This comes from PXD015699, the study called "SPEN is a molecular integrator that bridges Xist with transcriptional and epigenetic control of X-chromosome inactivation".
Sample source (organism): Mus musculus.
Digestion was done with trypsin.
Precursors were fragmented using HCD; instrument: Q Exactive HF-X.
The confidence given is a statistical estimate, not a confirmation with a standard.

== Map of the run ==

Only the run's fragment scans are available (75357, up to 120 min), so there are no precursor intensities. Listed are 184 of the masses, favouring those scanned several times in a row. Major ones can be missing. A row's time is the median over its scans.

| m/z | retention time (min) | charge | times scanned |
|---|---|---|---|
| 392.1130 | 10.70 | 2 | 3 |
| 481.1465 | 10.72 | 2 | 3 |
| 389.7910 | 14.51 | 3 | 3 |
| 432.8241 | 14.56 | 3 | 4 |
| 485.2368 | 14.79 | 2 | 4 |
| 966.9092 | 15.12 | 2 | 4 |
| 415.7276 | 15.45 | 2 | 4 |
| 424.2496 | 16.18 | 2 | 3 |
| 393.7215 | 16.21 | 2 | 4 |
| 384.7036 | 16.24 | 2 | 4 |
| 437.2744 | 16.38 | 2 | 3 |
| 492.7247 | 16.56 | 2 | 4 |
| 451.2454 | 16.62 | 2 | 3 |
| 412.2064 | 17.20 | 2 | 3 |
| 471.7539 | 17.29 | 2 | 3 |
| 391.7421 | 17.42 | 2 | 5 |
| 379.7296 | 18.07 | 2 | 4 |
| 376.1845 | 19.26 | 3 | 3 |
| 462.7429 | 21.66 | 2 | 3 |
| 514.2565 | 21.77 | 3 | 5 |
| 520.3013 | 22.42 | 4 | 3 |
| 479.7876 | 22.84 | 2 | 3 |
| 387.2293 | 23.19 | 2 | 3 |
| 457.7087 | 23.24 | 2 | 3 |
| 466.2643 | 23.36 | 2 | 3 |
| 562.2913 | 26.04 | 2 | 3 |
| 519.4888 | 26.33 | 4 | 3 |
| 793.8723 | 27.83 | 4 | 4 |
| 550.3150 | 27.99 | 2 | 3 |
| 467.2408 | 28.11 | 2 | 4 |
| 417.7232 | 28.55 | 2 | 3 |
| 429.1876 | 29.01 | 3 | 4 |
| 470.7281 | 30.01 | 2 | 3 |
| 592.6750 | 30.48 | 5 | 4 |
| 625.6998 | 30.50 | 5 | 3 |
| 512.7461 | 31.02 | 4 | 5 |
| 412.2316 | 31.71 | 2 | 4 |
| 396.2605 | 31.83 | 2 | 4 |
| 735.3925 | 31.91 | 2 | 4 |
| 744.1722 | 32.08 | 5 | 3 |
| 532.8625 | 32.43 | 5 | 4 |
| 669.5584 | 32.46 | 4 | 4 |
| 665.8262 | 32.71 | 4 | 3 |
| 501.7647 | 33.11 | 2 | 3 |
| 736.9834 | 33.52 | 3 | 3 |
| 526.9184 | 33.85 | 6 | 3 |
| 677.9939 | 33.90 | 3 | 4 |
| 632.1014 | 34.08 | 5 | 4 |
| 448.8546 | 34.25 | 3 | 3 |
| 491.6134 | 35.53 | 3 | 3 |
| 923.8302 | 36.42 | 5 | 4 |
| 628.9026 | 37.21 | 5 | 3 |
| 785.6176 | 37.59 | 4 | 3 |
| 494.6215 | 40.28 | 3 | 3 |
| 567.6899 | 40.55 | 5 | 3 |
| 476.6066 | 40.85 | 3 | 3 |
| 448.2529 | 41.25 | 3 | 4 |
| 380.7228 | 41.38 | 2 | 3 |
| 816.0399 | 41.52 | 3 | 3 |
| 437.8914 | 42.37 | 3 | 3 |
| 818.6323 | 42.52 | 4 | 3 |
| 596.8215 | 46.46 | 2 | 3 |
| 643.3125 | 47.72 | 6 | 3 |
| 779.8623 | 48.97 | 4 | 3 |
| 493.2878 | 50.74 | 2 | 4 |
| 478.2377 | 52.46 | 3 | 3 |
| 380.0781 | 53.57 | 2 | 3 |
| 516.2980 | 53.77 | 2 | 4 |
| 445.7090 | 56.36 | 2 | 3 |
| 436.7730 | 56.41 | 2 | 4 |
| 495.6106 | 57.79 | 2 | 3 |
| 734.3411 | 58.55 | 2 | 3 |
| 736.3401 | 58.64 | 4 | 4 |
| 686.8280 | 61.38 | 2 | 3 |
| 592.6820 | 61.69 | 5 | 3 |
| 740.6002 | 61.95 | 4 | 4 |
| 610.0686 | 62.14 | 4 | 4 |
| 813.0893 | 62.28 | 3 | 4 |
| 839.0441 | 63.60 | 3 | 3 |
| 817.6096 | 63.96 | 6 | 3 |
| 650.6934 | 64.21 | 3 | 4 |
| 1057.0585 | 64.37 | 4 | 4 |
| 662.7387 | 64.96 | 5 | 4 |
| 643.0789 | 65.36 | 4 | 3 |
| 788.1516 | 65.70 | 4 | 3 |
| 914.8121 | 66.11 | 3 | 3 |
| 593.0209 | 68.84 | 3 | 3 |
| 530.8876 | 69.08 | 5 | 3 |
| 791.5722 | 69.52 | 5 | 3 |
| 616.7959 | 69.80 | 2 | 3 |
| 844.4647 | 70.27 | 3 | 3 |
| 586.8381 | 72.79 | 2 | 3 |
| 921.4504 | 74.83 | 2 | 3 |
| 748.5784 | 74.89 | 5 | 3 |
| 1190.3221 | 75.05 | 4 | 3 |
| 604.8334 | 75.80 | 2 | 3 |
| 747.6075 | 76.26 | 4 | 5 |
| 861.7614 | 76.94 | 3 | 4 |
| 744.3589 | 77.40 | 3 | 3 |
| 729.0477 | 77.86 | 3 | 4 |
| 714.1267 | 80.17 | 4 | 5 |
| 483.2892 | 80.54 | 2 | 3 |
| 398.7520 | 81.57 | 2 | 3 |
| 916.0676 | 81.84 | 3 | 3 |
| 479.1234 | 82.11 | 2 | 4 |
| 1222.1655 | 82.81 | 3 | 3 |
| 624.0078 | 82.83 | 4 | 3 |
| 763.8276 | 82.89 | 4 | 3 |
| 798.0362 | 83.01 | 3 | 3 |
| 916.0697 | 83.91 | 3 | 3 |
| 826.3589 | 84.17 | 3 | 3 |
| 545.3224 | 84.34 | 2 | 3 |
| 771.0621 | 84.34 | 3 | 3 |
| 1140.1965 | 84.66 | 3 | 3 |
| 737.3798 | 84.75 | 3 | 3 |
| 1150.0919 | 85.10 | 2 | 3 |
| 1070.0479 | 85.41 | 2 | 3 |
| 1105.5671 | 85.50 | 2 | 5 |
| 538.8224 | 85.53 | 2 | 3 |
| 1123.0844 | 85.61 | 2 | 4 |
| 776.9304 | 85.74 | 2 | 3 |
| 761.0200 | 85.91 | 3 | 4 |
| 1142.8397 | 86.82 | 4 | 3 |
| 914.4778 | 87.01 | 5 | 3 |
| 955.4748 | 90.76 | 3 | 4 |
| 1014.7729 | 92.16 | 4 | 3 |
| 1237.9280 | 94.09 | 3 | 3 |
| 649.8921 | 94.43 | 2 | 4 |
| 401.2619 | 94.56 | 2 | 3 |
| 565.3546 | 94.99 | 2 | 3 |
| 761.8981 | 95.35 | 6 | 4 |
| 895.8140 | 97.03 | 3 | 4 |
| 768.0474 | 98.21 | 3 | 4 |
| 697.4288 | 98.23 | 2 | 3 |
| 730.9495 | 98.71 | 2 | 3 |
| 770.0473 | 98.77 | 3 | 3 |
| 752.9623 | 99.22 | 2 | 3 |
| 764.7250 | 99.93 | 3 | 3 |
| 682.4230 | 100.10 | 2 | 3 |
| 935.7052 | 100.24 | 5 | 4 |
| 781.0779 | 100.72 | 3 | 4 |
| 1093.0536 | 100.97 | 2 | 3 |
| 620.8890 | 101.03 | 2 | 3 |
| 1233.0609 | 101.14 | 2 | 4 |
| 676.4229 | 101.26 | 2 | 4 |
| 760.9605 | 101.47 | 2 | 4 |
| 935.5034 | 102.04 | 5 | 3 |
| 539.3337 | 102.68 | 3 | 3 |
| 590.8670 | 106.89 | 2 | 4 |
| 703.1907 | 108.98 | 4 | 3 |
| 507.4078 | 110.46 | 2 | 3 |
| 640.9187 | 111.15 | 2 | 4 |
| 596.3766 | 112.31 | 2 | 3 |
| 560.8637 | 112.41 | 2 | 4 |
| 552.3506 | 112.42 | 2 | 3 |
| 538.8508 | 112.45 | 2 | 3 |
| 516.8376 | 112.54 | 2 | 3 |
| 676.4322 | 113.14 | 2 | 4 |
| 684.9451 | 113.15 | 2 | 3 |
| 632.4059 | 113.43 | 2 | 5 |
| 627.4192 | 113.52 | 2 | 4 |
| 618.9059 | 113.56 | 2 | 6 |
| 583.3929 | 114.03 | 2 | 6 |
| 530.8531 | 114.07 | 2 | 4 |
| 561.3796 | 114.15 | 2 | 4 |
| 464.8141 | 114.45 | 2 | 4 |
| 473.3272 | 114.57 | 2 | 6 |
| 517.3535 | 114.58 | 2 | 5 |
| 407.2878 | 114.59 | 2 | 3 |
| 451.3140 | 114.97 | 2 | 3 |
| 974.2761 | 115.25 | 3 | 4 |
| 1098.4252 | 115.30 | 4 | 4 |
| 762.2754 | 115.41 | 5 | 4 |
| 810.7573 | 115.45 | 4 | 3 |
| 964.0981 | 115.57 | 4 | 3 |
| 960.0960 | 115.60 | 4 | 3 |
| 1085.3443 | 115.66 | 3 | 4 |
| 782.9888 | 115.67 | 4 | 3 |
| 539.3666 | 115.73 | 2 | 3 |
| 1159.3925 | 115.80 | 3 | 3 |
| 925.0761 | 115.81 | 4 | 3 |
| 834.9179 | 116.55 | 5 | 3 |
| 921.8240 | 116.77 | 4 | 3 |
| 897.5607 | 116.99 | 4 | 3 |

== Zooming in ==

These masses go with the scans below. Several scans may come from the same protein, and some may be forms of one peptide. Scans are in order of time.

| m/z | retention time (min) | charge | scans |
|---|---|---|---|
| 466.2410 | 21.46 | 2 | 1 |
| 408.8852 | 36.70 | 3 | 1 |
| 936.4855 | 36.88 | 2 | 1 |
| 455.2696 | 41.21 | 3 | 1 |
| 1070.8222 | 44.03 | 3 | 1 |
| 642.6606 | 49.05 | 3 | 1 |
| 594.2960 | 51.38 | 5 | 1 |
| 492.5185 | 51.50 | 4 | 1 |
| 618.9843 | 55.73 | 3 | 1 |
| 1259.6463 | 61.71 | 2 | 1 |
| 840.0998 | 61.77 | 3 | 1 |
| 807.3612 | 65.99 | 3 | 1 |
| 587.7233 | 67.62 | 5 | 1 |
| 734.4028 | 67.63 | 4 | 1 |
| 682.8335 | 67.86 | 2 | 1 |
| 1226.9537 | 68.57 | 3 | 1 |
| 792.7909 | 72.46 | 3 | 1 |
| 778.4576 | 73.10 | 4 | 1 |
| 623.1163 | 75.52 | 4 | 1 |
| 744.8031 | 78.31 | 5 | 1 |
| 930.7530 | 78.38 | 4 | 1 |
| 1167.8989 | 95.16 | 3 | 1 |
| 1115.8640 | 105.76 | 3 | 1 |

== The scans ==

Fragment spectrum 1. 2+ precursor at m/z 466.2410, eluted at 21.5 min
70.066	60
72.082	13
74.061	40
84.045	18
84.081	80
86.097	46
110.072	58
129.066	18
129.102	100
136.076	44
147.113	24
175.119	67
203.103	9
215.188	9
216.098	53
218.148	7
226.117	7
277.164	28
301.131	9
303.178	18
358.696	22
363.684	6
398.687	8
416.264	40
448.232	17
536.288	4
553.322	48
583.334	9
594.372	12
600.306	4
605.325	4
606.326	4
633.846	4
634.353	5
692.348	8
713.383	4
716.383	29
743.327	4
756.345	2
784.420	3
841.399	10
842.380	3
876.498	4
Proposed peptides:
- TNYHLQR (high)
Protein: Zinc finger protein 148 (Znf148, Q61624) (or a close relative)
Ion assignments: 175.12 -> y1, 110.07 -> immonium H, 216.10 -> b2, 553.32 -> y4, 86.10 -> immonium L/I, 136.08 -> immonium Y, 74.06 -> a1, 416.26 -> y3, 716.38 -> y5, 277.16 -> y4^2, 358.70 -> y5^2, 84.05 -> immonium Q-17, 303.18 -> y2, 301.13 -> internal YH

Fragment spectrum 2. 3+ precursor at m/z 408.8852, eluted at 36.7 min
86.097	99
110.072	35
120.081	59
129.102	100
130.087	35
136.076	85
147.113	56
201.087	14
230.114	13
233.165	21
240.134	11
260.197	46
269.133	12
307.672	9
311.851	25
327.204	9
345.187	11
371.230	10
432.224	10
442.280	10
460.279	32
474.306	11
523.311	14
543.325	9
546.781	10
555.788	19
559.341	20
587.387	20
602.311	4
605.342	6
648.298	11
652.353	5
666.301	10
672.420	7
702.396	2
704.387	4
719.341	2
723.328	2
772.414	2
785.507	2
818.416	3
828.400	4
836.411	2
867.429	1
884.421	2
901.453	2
Proposed peptides:
- M[+15.9949]NRFTVAELK (high)
Protein: Splicing factor 3B subunit 2 (Sf3b2, Q3UJB0)
Ion assignments: 129.10 -> y1-18, 86.10 -> immonium L/I, 120.08 -> immonium F, 147.11 -> y1, 260.20 -> y2, 130.09 -> y1-17, 460.28 -> y4, 559.34 -> y5, 201.09 -> b3-17^2, 648.30 -> b5-18, 371.23 -> y3-18, 666.30 -> b5, 772.41 -> b7-64, 836.41 -> b7, 901.45 -> b8-64

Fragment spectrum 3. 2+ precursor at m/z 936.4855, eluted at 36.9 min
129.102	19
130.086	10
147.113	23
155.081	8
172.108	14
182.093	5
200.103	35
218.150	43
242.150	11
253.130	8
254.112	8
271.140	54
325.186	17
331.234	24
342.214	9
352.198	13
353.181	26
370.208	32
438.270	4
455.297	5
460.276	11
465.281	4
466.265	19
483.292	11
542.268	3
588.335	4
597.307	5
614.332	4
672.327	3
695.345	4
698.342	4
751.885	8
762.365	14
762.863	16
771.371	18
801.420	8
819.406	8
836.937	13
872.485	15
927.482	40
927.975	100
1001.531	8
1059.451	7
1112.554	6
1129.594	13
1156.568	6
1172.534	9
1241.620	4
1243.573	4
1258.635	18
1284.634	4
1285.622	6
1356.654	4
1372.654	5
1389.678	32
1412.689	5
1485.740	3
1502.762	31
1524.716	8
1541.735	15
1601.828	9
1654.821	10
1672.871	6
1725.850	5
Proposed peptides:
- QAAVLMEQERQQEIAK (high)
Protein: Splicing factor 3B subunit 2 (Sf3b2, Q3UJB0)
Ion assignments: 927.98 -> precursor-17^2, 271.14 -> b3, 218.15 -> y2, 927.48 -> precursor-18^2, 200.10 -> b2, 1389.68 -> y11, 370.21 -> b4, 1502.76 -> y12, 353.18 -> b4-17, 331.23 -> y3, 147.11 -> y1, 466.27 -> b5-17, 129.10 -> y1-18, 1258.64 -> y10, 771.37 -> b13^2, 762.86 -> b13-17^2, 1541.74 -> b13, 172.11 -> a2, 762.37 -> b13-18^2, 352.20 -> b4-18, 1129.59 -> y9, 836.94 -> y14^2, 242.15 -> internal AAV, 483.29 -> b5, 460.28 -> y4, 1654.82 -> b14, 130.09 -> y1-17, 1601.83 -> y13, 342.21 -> a4, 1524.72 -> b13-17, 1001.53 -> y8, 751.89 -> y12^2, 253.13 -> b3-18, 254.11 -> b3-17, 819.41 -> b14-17^2, 801.42 -> y13^2, 1672.87 -> y14, 1156.57 -> b10, 182.09 -> b2-18, 455.30 -> a5, 597.31 -> b6-17, 1412.69 -> b12, 1372.65 -> y11-17, 1725.85 -> b15, 614.33 -> b6, 465.28 -> b5-18, 698.34 -> b12-17^2, 588.34 -> y5, 1241.62 -> y10-17, 1284.63 -> b11, 695.35 -> y11^2, 542.27 -> internal QERQ, 1485.74 -> y12-17

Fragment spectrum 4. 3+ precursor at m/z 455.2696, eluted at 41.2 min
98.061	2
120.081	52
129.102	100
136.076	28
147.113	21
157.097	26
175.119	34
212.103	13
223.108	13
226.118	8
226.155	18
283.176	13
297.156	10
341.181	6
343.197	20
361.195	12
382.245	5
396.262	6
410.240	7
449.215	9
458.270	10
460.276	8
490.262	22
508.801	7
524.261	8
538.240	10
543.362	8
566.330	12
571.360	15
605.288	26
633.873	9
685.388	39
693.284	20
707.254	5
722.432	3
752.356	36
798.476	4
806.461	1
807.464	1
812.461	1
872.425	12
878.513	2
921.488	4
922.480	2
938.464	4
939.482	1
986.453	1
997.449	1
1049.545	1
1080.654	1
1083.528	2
Proposed peptides:
- PSVGPKIPQALEK (high)
Protein: Splicing factor 3B subunit 2 (Sf3b2, Q3UJB0)
Ion assignments: 129.10 -> y1-18, 685.39 -> y6, 157.10 -> a2, 147.11 -> y1, 343.20 -> y6^2, 283.18 -> internal GPK, 566.33 -> b6, 297.16 -> internal PQA, 633.87 -> y12^2, 460.28 -> y4, 410.24 -> internal IPQA, 396.26 -> internal GPKI, 341.18 -> b4, 382.25 -> internal VGPK, 798.48 -> y7

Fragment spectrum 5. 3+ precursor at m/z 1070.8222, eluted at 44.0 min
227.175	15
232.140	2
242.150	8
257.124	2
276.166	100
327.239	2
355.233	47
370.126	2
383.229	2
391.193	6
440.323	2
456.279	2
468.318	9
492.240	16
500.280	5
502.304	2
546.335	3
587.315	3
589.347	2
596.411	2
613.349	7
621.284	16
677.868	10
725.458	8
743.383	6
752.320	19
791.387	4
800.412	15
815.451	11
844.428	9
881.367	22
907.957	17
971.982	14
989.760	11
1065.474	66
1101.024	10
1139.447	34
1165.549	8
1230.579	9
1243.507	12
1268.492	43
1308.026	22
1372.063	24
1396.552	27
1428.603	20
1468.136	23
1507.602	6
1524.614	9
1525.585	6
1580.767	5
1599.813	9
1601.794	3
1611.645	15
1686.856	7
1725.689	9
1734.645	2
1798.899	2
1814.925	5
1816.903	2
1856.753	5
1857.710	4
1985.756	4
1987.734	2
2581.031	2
Proposed peptides:
- ILQLKESRQEEMNSQQEEEEMETDTR (high)
Protein: Splicing factor 3B subunit 2 (Sf3b2, Q3UJB0)
Ion assignments: 276.17 -> y2, 355.23 -> b3, 1268.49 -> y10, 1139.45 -> y9, 1396.55 -> y11, 1372.06 -> y22^2, 1468.14 -> b24^2, 881.37 -> y7, 1308.03 -> y21^2, 1428.60 -> y23^2, 752.32 -> y6, 907.96 -> b15^2, 621.28 -> y5, 492.24 -> y4, 800.41 -> b13^2, 227.18 -> b2, 1611.65 -> y13, 971.98 -> b16^2, 1243.51 -> y20^2, 677.87 -> b11^2, 1101.02 -> b18^2, 468.32 -> b4, 1524.61 -> y12, 1599.81 -> b13, 1725.69 -> y14, 242.15 -> internal LQ, 1165.55 -> b19^2, 725.46 -> b6, 613.35 -> b10^2, 1686.86 -> b14, 391.19 -> y3, 1507.60 -> y12-17, 743.38 -> b12^2, 1814.93 -> b15, 1985.76 -> y16, 596.41 -> b5, 440.32 -> a4, 257.12 -> internal QQ, 327.24 -> a3

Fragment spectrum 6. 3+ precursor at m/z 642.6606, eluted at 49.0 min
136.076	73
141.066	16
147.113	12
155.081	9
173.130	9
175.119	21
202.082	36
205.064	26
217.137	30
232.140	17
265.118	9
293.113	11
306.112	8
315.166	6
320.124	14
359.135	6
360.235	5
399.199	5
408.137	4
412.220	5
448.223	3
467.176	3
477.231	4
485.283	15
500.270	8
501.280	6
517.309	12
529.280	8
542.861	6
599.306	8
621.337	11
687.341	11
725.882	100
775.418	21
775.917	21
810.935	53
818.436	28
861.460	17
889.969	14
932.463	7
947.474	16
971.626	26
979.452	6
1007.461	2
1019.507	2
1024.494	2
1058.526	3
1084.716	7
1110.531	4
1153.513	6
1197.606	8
Proposed peptides:
- M[+15.9949]GTAVPRPPQDMGQLGVR (fairly high)
Protein: Splicing factor 3B subunit 2 (Sf3b2, Q3UJB0)
Ion assignments: 725.88 -> y13^2, 810.94 -> y15^2, 205.06 -> b2, 775.92 -> y14^2 M+1, 175.12 -> y1, 775.42 -> y14^2, 861.46 -> y16^2, 141.07 -> b2-64, 889.97 -> y17^2, 1197.61 -> y11, 599.31 -> y11^2, 306.11 -> b3, 359.14 -> b4-18, 412.22 -> b5-64

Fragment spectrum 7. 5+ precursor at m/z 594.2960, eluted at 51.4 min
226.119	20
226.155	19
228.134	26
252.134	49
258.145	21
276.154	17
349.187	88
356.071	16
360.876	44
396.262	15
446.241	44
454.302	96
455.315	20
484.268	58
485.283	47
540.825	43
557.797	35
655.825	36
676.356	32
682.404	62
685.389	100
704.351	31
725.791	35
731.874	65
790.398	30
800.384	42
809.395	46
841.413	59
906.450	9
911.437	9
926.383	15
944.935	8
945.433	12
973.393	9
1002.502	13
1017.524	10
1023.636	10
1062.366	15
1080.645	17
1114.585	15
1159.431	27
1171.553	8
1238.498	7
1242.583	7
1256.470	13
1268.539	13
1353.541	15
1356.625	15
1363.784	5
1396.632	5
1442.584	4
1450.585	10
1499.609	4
Proposed peptides:
- GPPPPPGDENREMDDPSVGPKIPQALEK (fairly high)
Protein: Splicing factor 3B subunit 2 (Sf3b2, Q3UJB0)
Ion assignments: 685.39 -> y6, 349.19 -> b4, 682.40 -> y13^2, 841.41 -> y23^3, 252.13 -> b3, 446.24 -> b5, 540.83 -> y10^2, 258.15 -> y2-18, 276.15 -> y2, 1080.65 -> y10, 396.26 -> internal GPKI, 1363.78 -> y13

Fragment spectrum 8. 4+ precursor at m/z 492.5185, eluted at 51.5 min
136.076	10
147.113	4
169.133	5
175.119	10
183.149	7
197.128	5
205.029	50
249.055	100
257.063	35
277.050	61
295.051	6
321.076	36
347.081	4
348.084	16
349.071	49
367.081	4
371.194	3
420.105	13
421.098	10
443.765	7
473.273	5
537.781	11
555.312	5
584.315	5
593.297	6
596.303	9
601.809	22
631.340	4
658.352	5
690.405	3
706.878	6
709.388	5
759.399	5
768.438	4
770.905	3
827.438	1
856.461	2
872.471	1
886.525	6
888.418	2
Proposed peptides:
- LAEIGAPIQGSREELVER (fairly high)
Protein: Splicing factor 3B subunit 2 (Sf3b2, Q3UJB0)
Ion assignments: 601.81 -> y10^2, 537.78 -> y9^2, 175.12 -> y1, 706.88 -> y12^2, 593.30 -> y10-17^2, 555.31 -> b6, 658.35 -> y11^2, 770.91 -> y14^2

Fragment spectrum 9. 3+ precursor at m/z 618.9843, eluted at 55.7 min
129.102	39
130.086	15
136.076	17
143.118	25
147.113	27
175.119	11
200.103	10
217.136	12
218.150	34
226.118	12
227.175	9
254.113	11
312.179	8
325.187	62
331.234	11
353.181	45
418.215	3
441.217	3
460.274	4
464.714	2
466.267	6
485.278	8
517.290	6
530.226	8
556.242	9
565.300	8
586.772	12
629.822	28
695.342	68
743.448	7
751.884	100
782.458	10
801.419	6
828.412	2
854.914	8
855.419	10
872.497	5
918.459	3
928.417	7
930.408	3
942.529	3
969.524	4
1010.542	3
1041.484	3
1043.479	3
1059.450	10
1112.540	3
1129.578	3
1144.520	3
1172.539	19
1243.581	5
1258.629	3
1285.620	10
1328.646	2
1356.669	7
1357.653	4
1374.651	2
Relative to scan 3, this peptide measures about 17.03 Da lighter. The peaks in common include scan 3's y1, y2, y3, y4, y10, y11^2, y12^2 and y13^2. Moved by the same mass: scan 3's b3 to 254.11, b4 to 353.18, b5 to 466.27.
Proposed peptides:
- [-17.0265]-QAAVLMEQERQQEIAK (high)
Protein: Splicing factor 3B subunit 2 (Sf3b2, Q3UJB0)
Ion assignments: 751.88 -> y12^2, 695.34 -> y11^2, 325.19 -> a4, 353.18 -> b4, 129.10 -> y1-18, 218.15 -> y2, 629.82 -> y10^2, 147.11 -> y1, 130.09 -> y1-17, 226.12 -> a3, 331.23 -> y3, 254.11 -> b3, 855.42 -> b15^2 M+1, 565.30 -> y9^2, 854.91 -> b15^2, 466.27 -> b5, 801.42 -> y13^2, 872.50 -> y7, 460.27 -> y4, 1258.63 -> y10

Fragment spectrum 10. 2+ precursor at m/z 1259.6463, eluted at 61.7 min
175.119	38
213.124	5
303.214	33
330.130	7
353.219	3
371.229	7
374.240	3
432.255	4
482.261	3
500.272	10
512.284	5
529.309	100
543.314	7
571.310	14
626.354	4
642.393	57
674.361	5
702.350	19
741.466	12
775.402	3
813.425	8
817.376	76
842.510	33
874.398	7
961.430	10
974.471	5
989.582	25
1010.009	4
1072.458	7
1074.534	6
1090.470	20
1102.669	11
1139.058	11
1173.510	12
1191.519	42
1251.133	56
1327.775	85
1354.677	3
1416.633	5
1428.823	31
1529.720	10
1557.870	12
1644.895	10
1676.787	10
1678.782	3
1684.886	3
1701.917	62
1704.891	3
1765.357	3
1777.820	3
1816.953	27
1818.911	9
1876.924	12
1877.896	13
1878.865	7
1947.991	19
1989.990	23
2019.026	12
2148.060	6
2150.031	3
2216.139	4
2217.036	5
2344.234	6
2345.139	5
Proposed peptides:
- KIEEAMDGSETPQLFTVLPEKR (high)
Protein: Splicing factor 3B subunit 2 (Sf3b2, Q3UJB0)
Ion assignments: 529.31 -> y4, 1327.78 -> y11, 817.38 -> b7, 1701.92 -> y15, 642.39 -> y5, 1251.13 -> precursor-17^2, 1191.52 -> b11, 175.12 -> y1, 303.21 -> y2, 842.51 -> y7, 1428.82 -> y12, 1816.95 -> y16, 989.58 -> y8, 1989.99 -> b18, 1090.47 -> b10, 702.35 -> b6, 1947.99 -> y17, 571.31 -> b5, 2019.03 -> y18, 1557.87 -> y13, 1173.51 -> b11-18, 741.47 -> y6, 1102.67 -> y9, 1139.06 -> y20^2, 961.43 -> b9, 1676.79 -> b15, 500.27 -> b4, 1644.90 -> y14, 1529.72 -> b14, 371.23 -> b3, 874.40 -> b8, 543.31 -> a5, 330.13 -> internal EEA, 1072.46 -> b10-18, 1074.53 -> y19^2, 2148.06 -> y19, 1416.63 -> b13, 512.28 -> y4-17, 432.26 -> y3, 1010.01 -> y18^2, 1777.82 -> b16, 1684.89 -> y15-17, 482.26 -> b4-18, 353.22 -> b3-18

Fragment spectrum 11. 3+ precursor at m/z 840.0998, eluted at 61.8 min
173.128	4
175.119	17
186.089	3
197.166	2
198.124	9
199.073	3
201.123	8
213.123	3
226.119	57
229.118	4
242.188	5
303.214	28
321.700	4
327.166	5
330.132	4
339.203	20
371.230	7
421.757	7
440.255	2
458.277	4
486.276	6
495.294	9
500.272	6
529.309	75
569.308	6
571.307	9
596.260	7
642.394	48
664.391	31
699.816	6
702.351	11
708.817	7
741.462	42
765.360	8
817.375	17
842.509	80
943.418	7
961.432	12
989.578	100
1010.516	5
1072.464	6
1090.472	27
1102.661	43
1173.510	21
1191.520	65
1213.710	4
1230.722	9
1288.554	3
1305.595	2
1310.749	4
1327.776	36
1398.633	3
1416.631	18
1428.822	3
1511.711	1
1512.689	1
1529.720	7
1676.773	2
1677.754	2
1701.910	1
The same neutral mass as scan 10, at another charge and at about the same time. Shared peaks include that scan's y5, y6, y7, y8, y9, y11, y12 and y15.
Proposed peptides:
- KIEEAMDGSETPQLFTVLPEKR (high)
Protein: Splicing factor 3B subunit 2 (Sf3b2, Q3UJB0)
Ion assignments: 989.58 -> y8, 842.51 -> y7, 529.31 -> y4, 1191.52 -> b11, 226.12 -> internal PQ, 642.39 -> y5, 1102.66 -> y9, 741.46 -> y6, 1327.78 -> y11, 664.39 -> y11^2, 303.21 -> y2, 1090.47 -> b10, 1173.51 -> b11-18, 339.20 -> internal PQL, 1416.63 -> b13, 817.38 -> b7, 175.12 -> y1, 961.43 -> b9, 702.35 -> b6, 198.12 -> internal PQ-28, 1230.72 -> y10, 495.29 -> y8^2, 571.31 -> b5, 201.12 -> internal TV, 765.36 -> b14^2, 421.76 -> y7^2, 708.82 -> b13^2, 1529.72 -> b14, 371.23 -> b3, 596.26 -> b11^2, 943.42 -> b9-18, 699.82 -> b13-18^2, 1072.46 -> b10-18, 500.27 -> b4, 327.17 -> internal TPQ, 242.19 -> b2, 330.13 -> internal EEA, 321.70 -> y5^2, 1310.75 -> y11-17, 173.13 -> internal TV-28, 1428.82 -> y12, 1398.63 -> b13-18, 1676.77 -> b15, 1511.71 -> b14-18, 1512.69 -> b14-17, 1701.91 -> y15

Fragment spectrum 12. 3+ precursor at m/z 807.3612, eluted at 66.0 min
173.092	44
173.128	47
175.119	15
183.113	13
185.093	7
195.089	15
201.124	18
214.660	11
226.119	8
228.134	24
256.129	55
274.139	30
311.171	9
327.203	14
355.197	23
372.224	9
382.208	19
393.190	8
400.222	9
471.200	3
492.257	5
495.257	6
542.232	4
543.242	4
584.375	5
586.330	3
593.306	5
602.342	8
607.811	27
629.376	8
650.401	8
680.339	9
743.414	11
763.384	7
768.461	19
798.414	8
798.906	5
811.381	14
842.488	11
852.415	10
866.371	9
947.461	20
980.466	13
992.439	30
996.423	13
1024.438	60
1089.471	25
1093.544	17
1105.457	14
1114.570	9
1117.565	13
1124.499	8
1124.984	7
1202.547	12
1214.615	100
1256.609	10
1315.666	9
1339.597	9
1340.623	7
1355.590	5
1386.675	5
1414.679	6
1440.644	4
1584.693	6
Proposed peptides:
- TATVGGAMM[+15.9949]GSTHIYDMSTVMSR (fairly high)
- TATVGGAM[+15.9949]MGSTHIYDMSTVMSR (very low)
Protein: Splicing factor 3B subunit 2 (Sf3b2, Q3UJB0)
Ion assignments under the best match: 1024.44 -> y19^2, 256.13 -> b3-18, 173.09 -> b2, 274.14 -> b3, 992.44 -> y19-64^2, 1089.47 -> y9, 355.20 -> b4-18, 175.12 -> y1, 811.38 -> y7, 1202.55 -> y10, 680.34 -> y6, 1339.60 -> y11, 866.37 -> y15^2, 393.19 -> y3, 1124.50 -> y21^2, 1584.69 -> y14, 593.31 -> y5, 492.26 -> y4, 1440.64 -> y12

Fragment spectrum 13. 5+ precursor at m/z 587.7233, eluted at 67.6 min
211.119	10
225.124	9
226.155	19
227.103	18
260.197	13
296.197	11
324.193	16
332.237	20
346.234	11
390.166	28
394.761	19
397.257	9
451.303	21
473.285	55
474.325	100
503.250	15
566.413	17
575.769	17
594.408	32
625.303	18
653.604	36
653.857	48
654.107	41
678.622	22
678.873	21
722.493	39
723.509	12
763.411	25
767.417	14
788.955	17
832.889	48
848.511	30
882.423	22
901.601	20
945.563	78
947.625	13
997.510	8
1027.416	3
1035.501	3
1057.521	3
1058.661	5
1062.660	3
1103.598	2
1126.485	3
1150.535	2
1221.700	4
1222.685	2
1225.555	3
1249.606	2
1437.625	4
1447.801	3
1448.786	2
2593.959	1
Proposed peptides:
- [-17.0265]-QLVARPDVVEMHDVTAQDPKLLVHLK (fairly high)
Protein: Splicing factor 3B subunit 2 (Sf3b2, Q3UJB0)
Ion assignments: 474.33 -> y8^2, 722.49 -> y6, 763.41 -> b7, 788.96 -> y14^2, 324.19 -> b3, 260.20 -> y2, 296.20 -> a3, 397.26 -> y3, 225.12 -> b2, 1062.66 -> y9
Probable co-eluting peptide: RKVPIPPIPEYLPPVNLIHR (4+, m/z 587.86): 594.41 -> b5, 848.51 -> y7, 901.60 -> b8, 945.56 -> y8, 1447.80 -> y12

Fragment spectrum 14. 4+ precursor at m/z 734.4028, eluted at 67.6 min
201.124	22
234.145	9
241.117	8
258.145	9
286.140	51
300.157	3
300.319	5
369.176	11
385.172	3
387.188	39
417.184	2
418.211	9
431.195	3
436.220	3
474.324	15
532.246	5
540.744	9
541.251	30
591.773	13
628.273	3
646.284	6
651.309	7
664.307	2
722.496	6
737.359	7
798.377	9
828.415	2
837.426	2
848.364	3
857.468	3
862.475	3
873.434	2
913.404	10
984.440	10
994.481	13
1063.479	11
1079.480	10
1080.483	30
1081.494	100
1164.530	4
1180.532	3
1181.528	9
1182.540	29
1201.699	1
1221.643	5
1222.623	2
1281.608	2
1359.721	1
Proposed peptides:
- [-17.0265]-QLVARPDVVEMHDVTAQDPKLLVHLK (low)
Protein: Splicing factor 3B subunit 2 (Sf3b2, Q3UJB0), if the peptide is right
Ion assignments: 474.32 -> y8^2, 994.48 -> b18^2, 737.36 -> b13^2, 722.50 -> y6, 1221.64 -> b11, 862.48 -> b8, 837.43 -> b15^2, 828.42 -> b15-18^2

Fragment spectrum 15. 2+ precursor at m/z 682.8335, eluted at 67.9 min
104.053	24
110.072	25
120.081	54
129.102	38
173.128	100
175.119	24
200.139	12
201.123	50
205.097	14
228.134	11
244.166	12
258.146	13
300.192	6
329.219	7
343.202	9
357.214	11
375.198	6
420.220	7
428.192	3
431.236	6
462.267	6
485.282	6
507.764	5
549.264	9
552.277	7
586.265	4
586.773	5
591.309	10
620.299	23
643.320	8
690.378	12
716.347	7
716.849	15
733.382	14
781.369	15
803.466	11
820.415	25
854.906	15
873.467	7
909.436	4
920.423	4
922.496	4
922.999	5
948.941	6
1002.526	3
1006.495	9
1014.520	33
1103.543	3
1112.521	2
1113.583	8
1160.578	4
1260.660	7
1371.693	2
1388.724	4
Proposed peptides:
- GFGPWSLAEASSR (high)
Protein: Zinc finger protein 809 (Zfp809, G3X9G7)
Ion assignments: 120.08 -> immonium F, 820.42 -> y8, 175.12 -> y1, 620.30 -> y6, 205.10 -> b2, 733.38 -> y7, 549.26 -> y5, 1006.50 -> y9, 420.22 -> y4, 552.28 -> y10^2, 1160.58 -> y11, 428.19 -> internal GPWS, 1103.54 -> y10

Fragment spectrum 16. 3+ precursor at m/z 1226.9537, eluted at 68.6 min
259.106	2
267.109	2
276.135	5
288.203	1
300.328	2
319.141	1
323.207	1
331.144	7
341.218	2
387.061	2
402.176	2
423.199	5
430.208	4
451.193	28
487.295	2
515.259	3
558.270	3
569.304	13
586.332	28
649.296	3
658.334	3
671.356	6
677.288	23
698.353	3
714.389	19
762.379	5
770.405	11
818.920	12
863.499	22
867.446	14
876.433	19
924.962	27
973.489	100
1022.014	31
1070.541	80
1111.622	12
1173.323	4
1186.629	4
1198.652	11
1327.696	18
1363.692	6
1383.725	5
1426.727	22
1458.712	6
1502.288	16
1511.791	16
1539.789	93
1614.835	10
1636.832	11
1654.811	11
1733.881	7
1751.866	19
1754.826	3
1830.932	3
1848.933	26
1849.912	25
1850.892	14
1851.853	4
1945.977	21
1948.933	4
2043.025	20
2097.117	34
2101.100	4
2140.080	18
Proposed peptides:
- [+42.0106]-AAEHPEPPKGELQLPPPPPPGHYGAWAAQELQAR (fairly high)
Protein: Splicing factor 3B subunit 2 (Sf3b2, Q3UJB0)
Ion assignments: 973.49 -> y18^2, 1539.79 -> b14, 1070.54 -> y20^2, 1022.01 -> y19^2, 451.19 -> b4, 924.96 -> y17^2, 1848.93 -> y17, 677.29 -> b6, 1945.98 -> y18, 2043.03 -> y19, 1751.87 -> y16, 876.43 -> y16^2, 2140.08 -> y20, 1511.79 -> a14, 867.45 -> b16^2, 818.92 -> b15^2, 1654.81 -> y15, 770.41 -> b14^2, 1636.83 -> b15, 1614.84 -> y30^2, 1733.88 -> b16, 1363.69 -> y12, 423.20 -> a4, 1830.93 -> b17, 649.30 -> a6, 487.30 -> y4, 267.11 -> internal EH, 323.21 -> internal PPK

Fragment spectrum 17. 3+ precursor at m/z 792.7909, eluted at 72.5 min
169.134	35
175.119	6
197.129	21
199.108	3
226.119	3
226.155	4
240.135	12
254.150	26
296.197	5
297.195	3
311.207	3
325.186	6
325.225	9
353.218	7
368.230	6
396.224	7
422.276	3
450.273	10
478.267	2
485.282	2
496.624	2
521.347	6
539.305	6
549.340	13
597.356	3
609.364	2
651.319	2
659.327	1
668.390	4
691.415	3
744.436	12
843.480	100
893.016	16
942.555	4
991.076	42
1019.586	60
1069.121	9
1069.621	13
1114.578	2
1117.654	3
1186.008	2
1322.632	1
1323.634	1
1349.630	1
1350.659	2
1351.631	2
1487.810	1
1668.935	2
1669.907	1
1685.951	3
Proposed peptides:
- AAPVGPVVPTPTVLPMGAPVPRPR (fairly high)
Protein: Splicing factor 3B subunit 2 (Sf3b2, Q3UJB0)
Ion assignments: 843.48 -> y16^2, 1019.59 -> y20^2, 991.08 -> y19^2, 169.13 -> internal PV-28, 254.15 -> internal PVG, 197.13 -> internal PV, 893.02 -> y17^2, 1069.62 -> y21^2 M+1, 549.34 -> internal PVGPVV, 240.14 -> b3, 744.44 -> y14^2, 450.27 -> internal PVGPV, 1069.12 -> y21^2, 353.22 -> internal VGPV, 396.22 -> b5, 325.19 -> internal APVG, 368.23 -> a5, 175.12 -> y1, 539.31 -> y10^2, 296.20 -> internal PVV, 942.56 -> y18^2, 1685.95 -> y16, 1117.65 -> y22^2, 226.12 -> internal GAP, 691.42 -> b8, 199.11 -> internal PT, 609.36 -> internal PTPTVL, 1668.94 -> y16-17

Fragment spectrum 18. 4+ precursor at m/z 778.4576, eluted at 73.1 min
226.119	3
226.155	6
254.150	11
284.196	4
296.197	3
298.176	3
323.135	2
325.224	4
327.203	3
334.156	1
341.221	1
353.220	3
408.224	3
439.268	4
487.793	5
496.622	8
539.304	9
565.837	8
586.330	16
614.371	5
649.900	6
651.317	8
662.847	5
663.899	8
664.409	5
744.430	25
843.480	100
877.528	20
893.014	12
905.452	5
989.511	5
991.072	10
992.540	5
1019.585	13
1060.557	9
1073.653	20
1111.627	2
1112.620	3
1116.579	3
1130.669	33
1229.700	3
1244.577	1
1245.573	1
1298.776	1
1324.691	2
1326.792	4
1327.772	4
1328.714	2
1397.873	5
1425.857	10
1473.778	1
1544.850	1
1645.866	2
Proposed peptides:
- TPLGPR[+14.0157]VAAPVGPVVPTPTVLPMGAPVPRPR (very low)
Protein: Splicing factor 3B subunit 2 (Sf3b2, Q3UJB0), if the peptide is right
Ion assignments: 843.48 -> y16^2, 1130.67 -> b12, 744.43 -> y14^2, 877.53 -> b9, 1073.65 -> b11, 1019.59 -> y20^2, 893.01 -> y17^2, 254.15 -> internal PVG, 991.07 -> y19^2, 1425.86 -> b15, 539.30 -> y10^2, 565.84 -> b12^2, 663.90 -> b14^2, 496.62 -> y14^3, 487.79 -> b10^2, 1397.87 -> a15, 439.27 -> b9^2, 284.20 -> a3, 1326.79 -> b14, 298.18 -> internal VPT, 353.22 -> internal VGPV, 226.12 -> internal GAP, 296.20 -> internal PVV, 1229.70 -> y25-17^2

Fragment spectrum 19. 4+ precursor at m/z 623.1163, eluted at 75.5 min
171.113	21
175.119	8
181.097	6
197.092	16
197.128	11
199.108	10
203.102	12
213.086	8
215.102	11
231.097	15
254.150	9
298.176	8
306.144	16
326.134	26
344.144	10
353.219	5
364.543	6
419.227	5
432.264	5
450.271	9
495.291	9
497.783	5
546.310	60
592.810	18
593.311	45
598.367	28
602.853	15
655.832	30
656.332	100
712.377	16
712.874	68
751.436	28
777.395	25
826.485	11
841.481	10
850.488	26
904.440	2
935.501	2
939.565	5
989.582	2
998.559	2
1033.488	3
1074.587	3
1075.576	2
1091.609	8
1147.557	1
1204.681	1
Proposed peptides:
- VAAPVGPVVPTPTVLPMGAPVPR[+14.0157]PR (very low)
Protein: Splicing factor 3B subunit 2 (Sf3b2, Q3UJB0), if the peptide is right
Ion assignments: 546.31 -> y10^2, 751.44 -> y14^2, 850.49 -> y16^2, 171.11 -> b2, 602.85 -> y11^2, 841.48 -> y16-18^2, 254.15 -> internal PVG, 495.29 -> b6, 450.27 -> internal PVGPV, 298.18 -> internal VPT, 1091.61 -> y10, 175.12 -> y1, 364.54 -> y10^3, 432.26 -> y8^2, 497.78 -> y9^2, 353.22 -> internal VGPV, 1074.59 -> y10-17

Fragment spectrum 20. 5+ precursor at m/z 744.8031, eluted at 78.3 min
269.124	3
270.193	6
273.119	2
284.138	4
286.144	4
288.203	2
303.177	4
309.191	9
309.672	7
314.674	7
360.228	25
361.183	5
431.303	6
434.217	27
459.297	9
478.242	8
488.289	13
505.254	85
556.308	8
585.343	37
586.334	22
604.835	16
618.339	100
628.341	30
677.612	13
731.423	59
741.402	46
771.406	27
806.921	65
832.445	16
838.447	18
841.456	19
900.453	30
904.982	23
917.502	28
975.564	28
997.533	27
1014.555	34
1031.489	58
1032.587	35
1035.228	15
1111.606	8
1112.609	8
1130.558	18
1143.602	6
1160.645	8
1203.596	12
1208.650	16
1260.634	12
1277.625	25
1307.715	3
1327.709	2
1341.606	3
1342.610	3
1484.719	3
Proposed peptides:
- KPGDLSDELRISLGMPVGPNAHKVPPPWLIAMQR (fairly high)
Protein: Splicing factor 3B subunit 2 (Sf3b2, Q3UJB0)
Ion assignments: 618.34 -> y5, 505.25 -> y4, 806.92 -> b15^2, 731.42 -> y6, 741.40 -> b14^2, 1014.56 -> y8, 917.50 -> y7, 434.22 -> y3, 997.53 -> y8-17, 904.98 -> b17^2, 1208.65 -> y10, 604.84 -> y10^2, 556.31 -> y9^2, 1112.61 -> y9 M+1, 1111.61 -> y9, 478.24 -> b9^2, 309.67 -> y5^2, 303.18 -> y2, 284.14 -> internal PW, 269.12 -> internal GPN
Probable co-eluting peptide: RLPPFETFSQGPTLQFTLR (3+, m/z 745.74): 270.19 -> b2, 288.20 -> y2, 841.46 -> b7, 975.56 -> y8, 1032.59 -> y9, 1160.65 -> y10, 1260.63 -> b11

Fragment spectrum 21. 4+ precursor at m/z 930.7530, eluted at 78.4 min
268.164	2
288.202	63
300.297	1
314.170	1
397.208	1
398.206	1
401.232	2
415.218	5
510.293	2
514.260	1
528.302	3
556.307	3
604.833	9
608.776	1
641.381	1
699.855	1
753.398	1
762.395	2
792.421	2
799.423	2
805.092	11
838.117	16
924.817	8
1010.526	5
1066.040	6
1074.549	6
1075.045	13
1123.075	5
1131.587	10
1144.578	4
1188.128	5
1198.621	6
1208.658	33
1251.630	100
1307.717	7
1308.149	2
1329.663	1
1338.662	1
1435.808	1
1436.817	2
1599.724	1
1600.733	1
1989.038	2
The same neutral mass as scan 20, in a different charge state and at about the same time. Shared peaks include that scan's y9^2, y10 and y10^2.
Proposed peptides:
- KPGDLSDELRISLGMPVGPNAHKVPPPWLIAMQR (low)
Protein: Splicing factor 3B subunit 2 (Sf3b2, Q3UJB0), if the peptide is right
Ion assignments: 1208.66 -> y10, 838.12 -> b24^3, 1075.05 -> b21^2 M+1, 805.09 -> b23^3, 604.83 -> y10^2, 1307.72 -> y11, 1066.04 -> b21-17^2, 1198.62 -> b23-17^2, 1074.55 -> b21^2, 556.31 -> y9^2, 762.40 -> b22^3, 1436.82 -> y12 M+1, 1435.81 -> y12, 514.26 -> internal DELR, 398.21 -> b4

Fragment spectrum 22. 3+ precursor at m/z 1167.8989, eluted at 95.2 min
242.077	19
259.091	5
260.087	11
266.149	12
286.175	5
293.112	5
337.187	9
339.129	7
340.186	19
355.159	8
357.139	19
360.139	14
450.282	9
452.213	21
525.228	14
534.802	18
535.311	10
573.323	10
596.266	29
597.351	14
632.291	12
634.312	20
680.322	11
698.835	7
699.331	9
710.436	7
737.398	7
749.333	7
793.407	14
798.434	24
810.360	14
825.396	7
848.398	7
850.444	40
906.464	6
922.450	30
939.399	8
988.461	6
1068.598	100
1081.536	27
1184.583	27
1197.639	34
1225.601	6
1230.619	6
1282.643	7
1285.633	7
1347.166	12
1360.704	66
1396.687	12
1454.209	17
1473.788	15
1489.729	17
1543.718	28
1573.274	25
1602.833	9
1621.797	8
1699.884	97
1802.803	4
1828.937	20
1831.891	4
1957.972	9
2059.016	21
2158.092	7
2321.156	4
Proposed peptides:
- GSDPPAADVEIEYVTEEPEIYEPNFIFFKR (high)
Protein: Splicing factor 3B subunit 2 (Sf3b2, Q3UJB0)
Ion assignments: 1068.60 -> y8, 1699.88 -> y13, 1360.70 -> y10, 850.44 -> y13^2, 1197.64 -> y9, 596.27 -> b7, 1081.54 -> y27^3, 1573.27 -> y26^2, 452.21 -> internal PPAAD, 2059.02 -> y16, 1828.94 -> y14, 242.08 -> b3-18, 357.14 -> b4, 340.19 -> internal PEI, 534.80 -> y8^2, 1473.79 -> y11, 793.41 -> y12-17^2, 525.23 -> b6, 597.35 -> y4, 360.14 -> internal TEE, 810.36 -> b9, 632.29 -> internal PEIYE, 266.15 -> internal PPA, 260.09 -> b3, 1957.97 -> y15, 1602.83 -> y12, 337.19 -> internal PPAA, 450.28 -> y3, 1621.80 -> y27^2, 939.40 -> b10, 355.16 -> internal PAAD, 339.13 -> b4-18, 710.44 -> y5, 2158.09 -> y17, 737.40 -> y11^2, 1225.60 -> y19^2, 259.09 -> internal EE, 293.11 -> internal EY, 2321.16 -> y18, 1802.80 -> b17

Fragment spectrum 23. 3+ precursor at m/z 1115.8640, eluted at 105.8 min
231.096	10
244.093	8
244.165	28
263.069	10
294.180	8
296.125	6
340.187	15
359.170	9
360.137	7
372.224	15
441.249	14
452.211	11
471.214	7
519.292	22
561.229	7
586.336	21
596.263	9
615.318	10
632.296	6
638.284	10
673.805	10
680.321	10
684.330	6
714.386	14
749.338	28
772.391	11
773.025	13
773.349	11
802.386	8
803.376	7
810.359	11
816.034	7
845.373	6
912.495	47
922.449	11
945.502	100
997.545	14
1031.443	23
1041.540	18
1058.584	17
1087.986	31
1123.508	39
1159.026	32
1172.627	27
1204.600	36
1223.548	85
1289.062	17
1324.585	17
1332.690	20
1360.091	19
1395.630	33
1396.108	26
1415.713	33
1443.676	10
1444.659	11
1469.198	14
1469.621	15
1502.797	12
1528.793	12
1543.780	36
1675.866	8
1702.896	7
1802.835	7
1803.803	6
Compared with scan 22, the neutral mass is about 156.10 Da lighter. The peaks in common include scan 22's b7 and b9. Shifted by that mass: that scan's y3 to 294.18 (y2 here), y4 to 441.25 (y3 here), y8 to 912.50 (y7 here), y9 to 1041.54 (y8 here), y10 to 1204.60 (y9 here).
Proposed peptides:
- GSDPPAADVEIEYVTEEPEIYEPNFIFFK (fairly high)
Protein: Splicing factor 3B subunit 2 (Sf3b2, Q3UJB0)
Ion assignments: 912.50 -> y7, 1204.60 -> y9, 1543.78 -> y12, 1041.54 -> y8, 441.25 -> y3, 772.39 -> y12^2, 810.36 -> b9, 596.26 -> b7, 294.18 -> y2

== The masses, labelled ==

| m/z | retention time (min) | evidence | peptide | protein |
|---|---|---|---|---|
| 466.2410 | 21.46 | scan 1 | TNYHLQR | Znf148 (or a close relative) |
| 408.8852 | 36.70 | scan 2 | M[+15.9949]NRFTVAELK | Sf3b2 |
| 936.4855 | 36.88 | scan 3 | QAAVLMEQERQQEIAK | Sf3b2 |
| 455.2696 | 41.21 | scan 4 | PSVGPKIPQALEK | Sf3b2 |
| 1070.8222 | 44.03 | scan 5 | ILQLKESRQEEMNSQQEEEEMETDTR | Sf3b2 |
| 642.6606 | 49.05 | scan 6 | M[+15.9949]GTAVPRPPQDMGQLGVR | Sf3b2 |
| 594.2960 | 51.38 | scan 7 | GPPPPPGDENREMDDPSVGPKIPQALEK | Sf3b2 |
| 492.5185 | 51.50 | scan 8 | LAEIGAPIQGSREELVER | Sf3b2 |
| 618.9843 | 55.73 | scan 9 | [-17.0265]-QAAVLMEQERQQEIAK | Sf3b2 |
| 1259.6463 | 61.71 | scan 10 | KIEEAMDGSETPQLFTVLPEKR | Sf3b2 |
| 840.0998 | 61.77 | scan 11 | KIEEAMDGSETPQLFTVLPEKR | Sf3b2 |
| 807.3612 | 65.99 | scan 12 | TATVGGAMM[+15.9949]GSTHIYDMSTVMSR (site uncertain) | Sf3b2 |
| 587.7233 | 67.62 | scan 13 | [-17.0265]-QLVARPDVVEMHDVTAQDPKLLVHLK | Sf3b2 |
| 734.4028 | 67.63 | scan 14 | [-17.0265]-QLVARPDVVEMHDVTAQDPKLLVHLK (uncertain) | Sf3b2, if the peptide is right |
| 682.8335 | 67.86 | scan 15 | GFGPWSLAEASSR | Zfp809 |
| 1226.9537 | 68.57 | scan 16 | [+42.0106]-AAEHPEPPKGELQLPPPPPPGHYGAWAAQELQAR | Sf3b2 |
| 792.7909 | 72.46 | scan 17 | AAPVGPVVPTPTVLPMGAPVPRPR | Sf3b2 |
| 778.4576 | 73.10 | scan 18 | TPLGPR[+14.0157]VAAPVGPVVPTPTVLPMGAPVPRPR (only a guess) | Sf3b2, if the peptide is right |
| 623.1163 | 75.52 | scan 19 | VAAPVGPVVPTPTVLPMGAPVPR[+14.0157]PR (only a guess) | Sf3b2, if the peptide is right |
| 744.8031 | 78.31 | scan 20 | KPGDLSDELRISLGMPVGPNAHKVPPPWLIAMQR | Sf3b2 |
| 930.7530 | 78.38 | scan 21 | KPGDLSDELRISLGMPVGPNAHKVPPPWLIAMQR (uncertain) | Sf3b2, if the peptide is right |
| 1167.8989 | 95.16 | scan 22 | GSDPPAADVEIEYVTEEPEIYEPNFIFFKR | Sf3b2 |
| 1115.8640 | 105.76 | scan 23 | GSDPPAADVEIEYVTEEPEIYEPNFIFFK | Sf3b2 |

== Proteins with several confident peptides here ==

- Scans 2, 3, 4, 5, 6, 7, 8, 9, 10, 11, 12, 13, 16, 17, 20, 22 and 23: 15 peptides of Splicing factor 3B subunit 2 (Sf3b2, Q3UJB0). These scans cover residues 2-53, 166-199, 207-284, 342-371, 440-475, 588-621 and 753-797 of its 878 residues. Scans 14, 18, 19 and 21 may belong here too.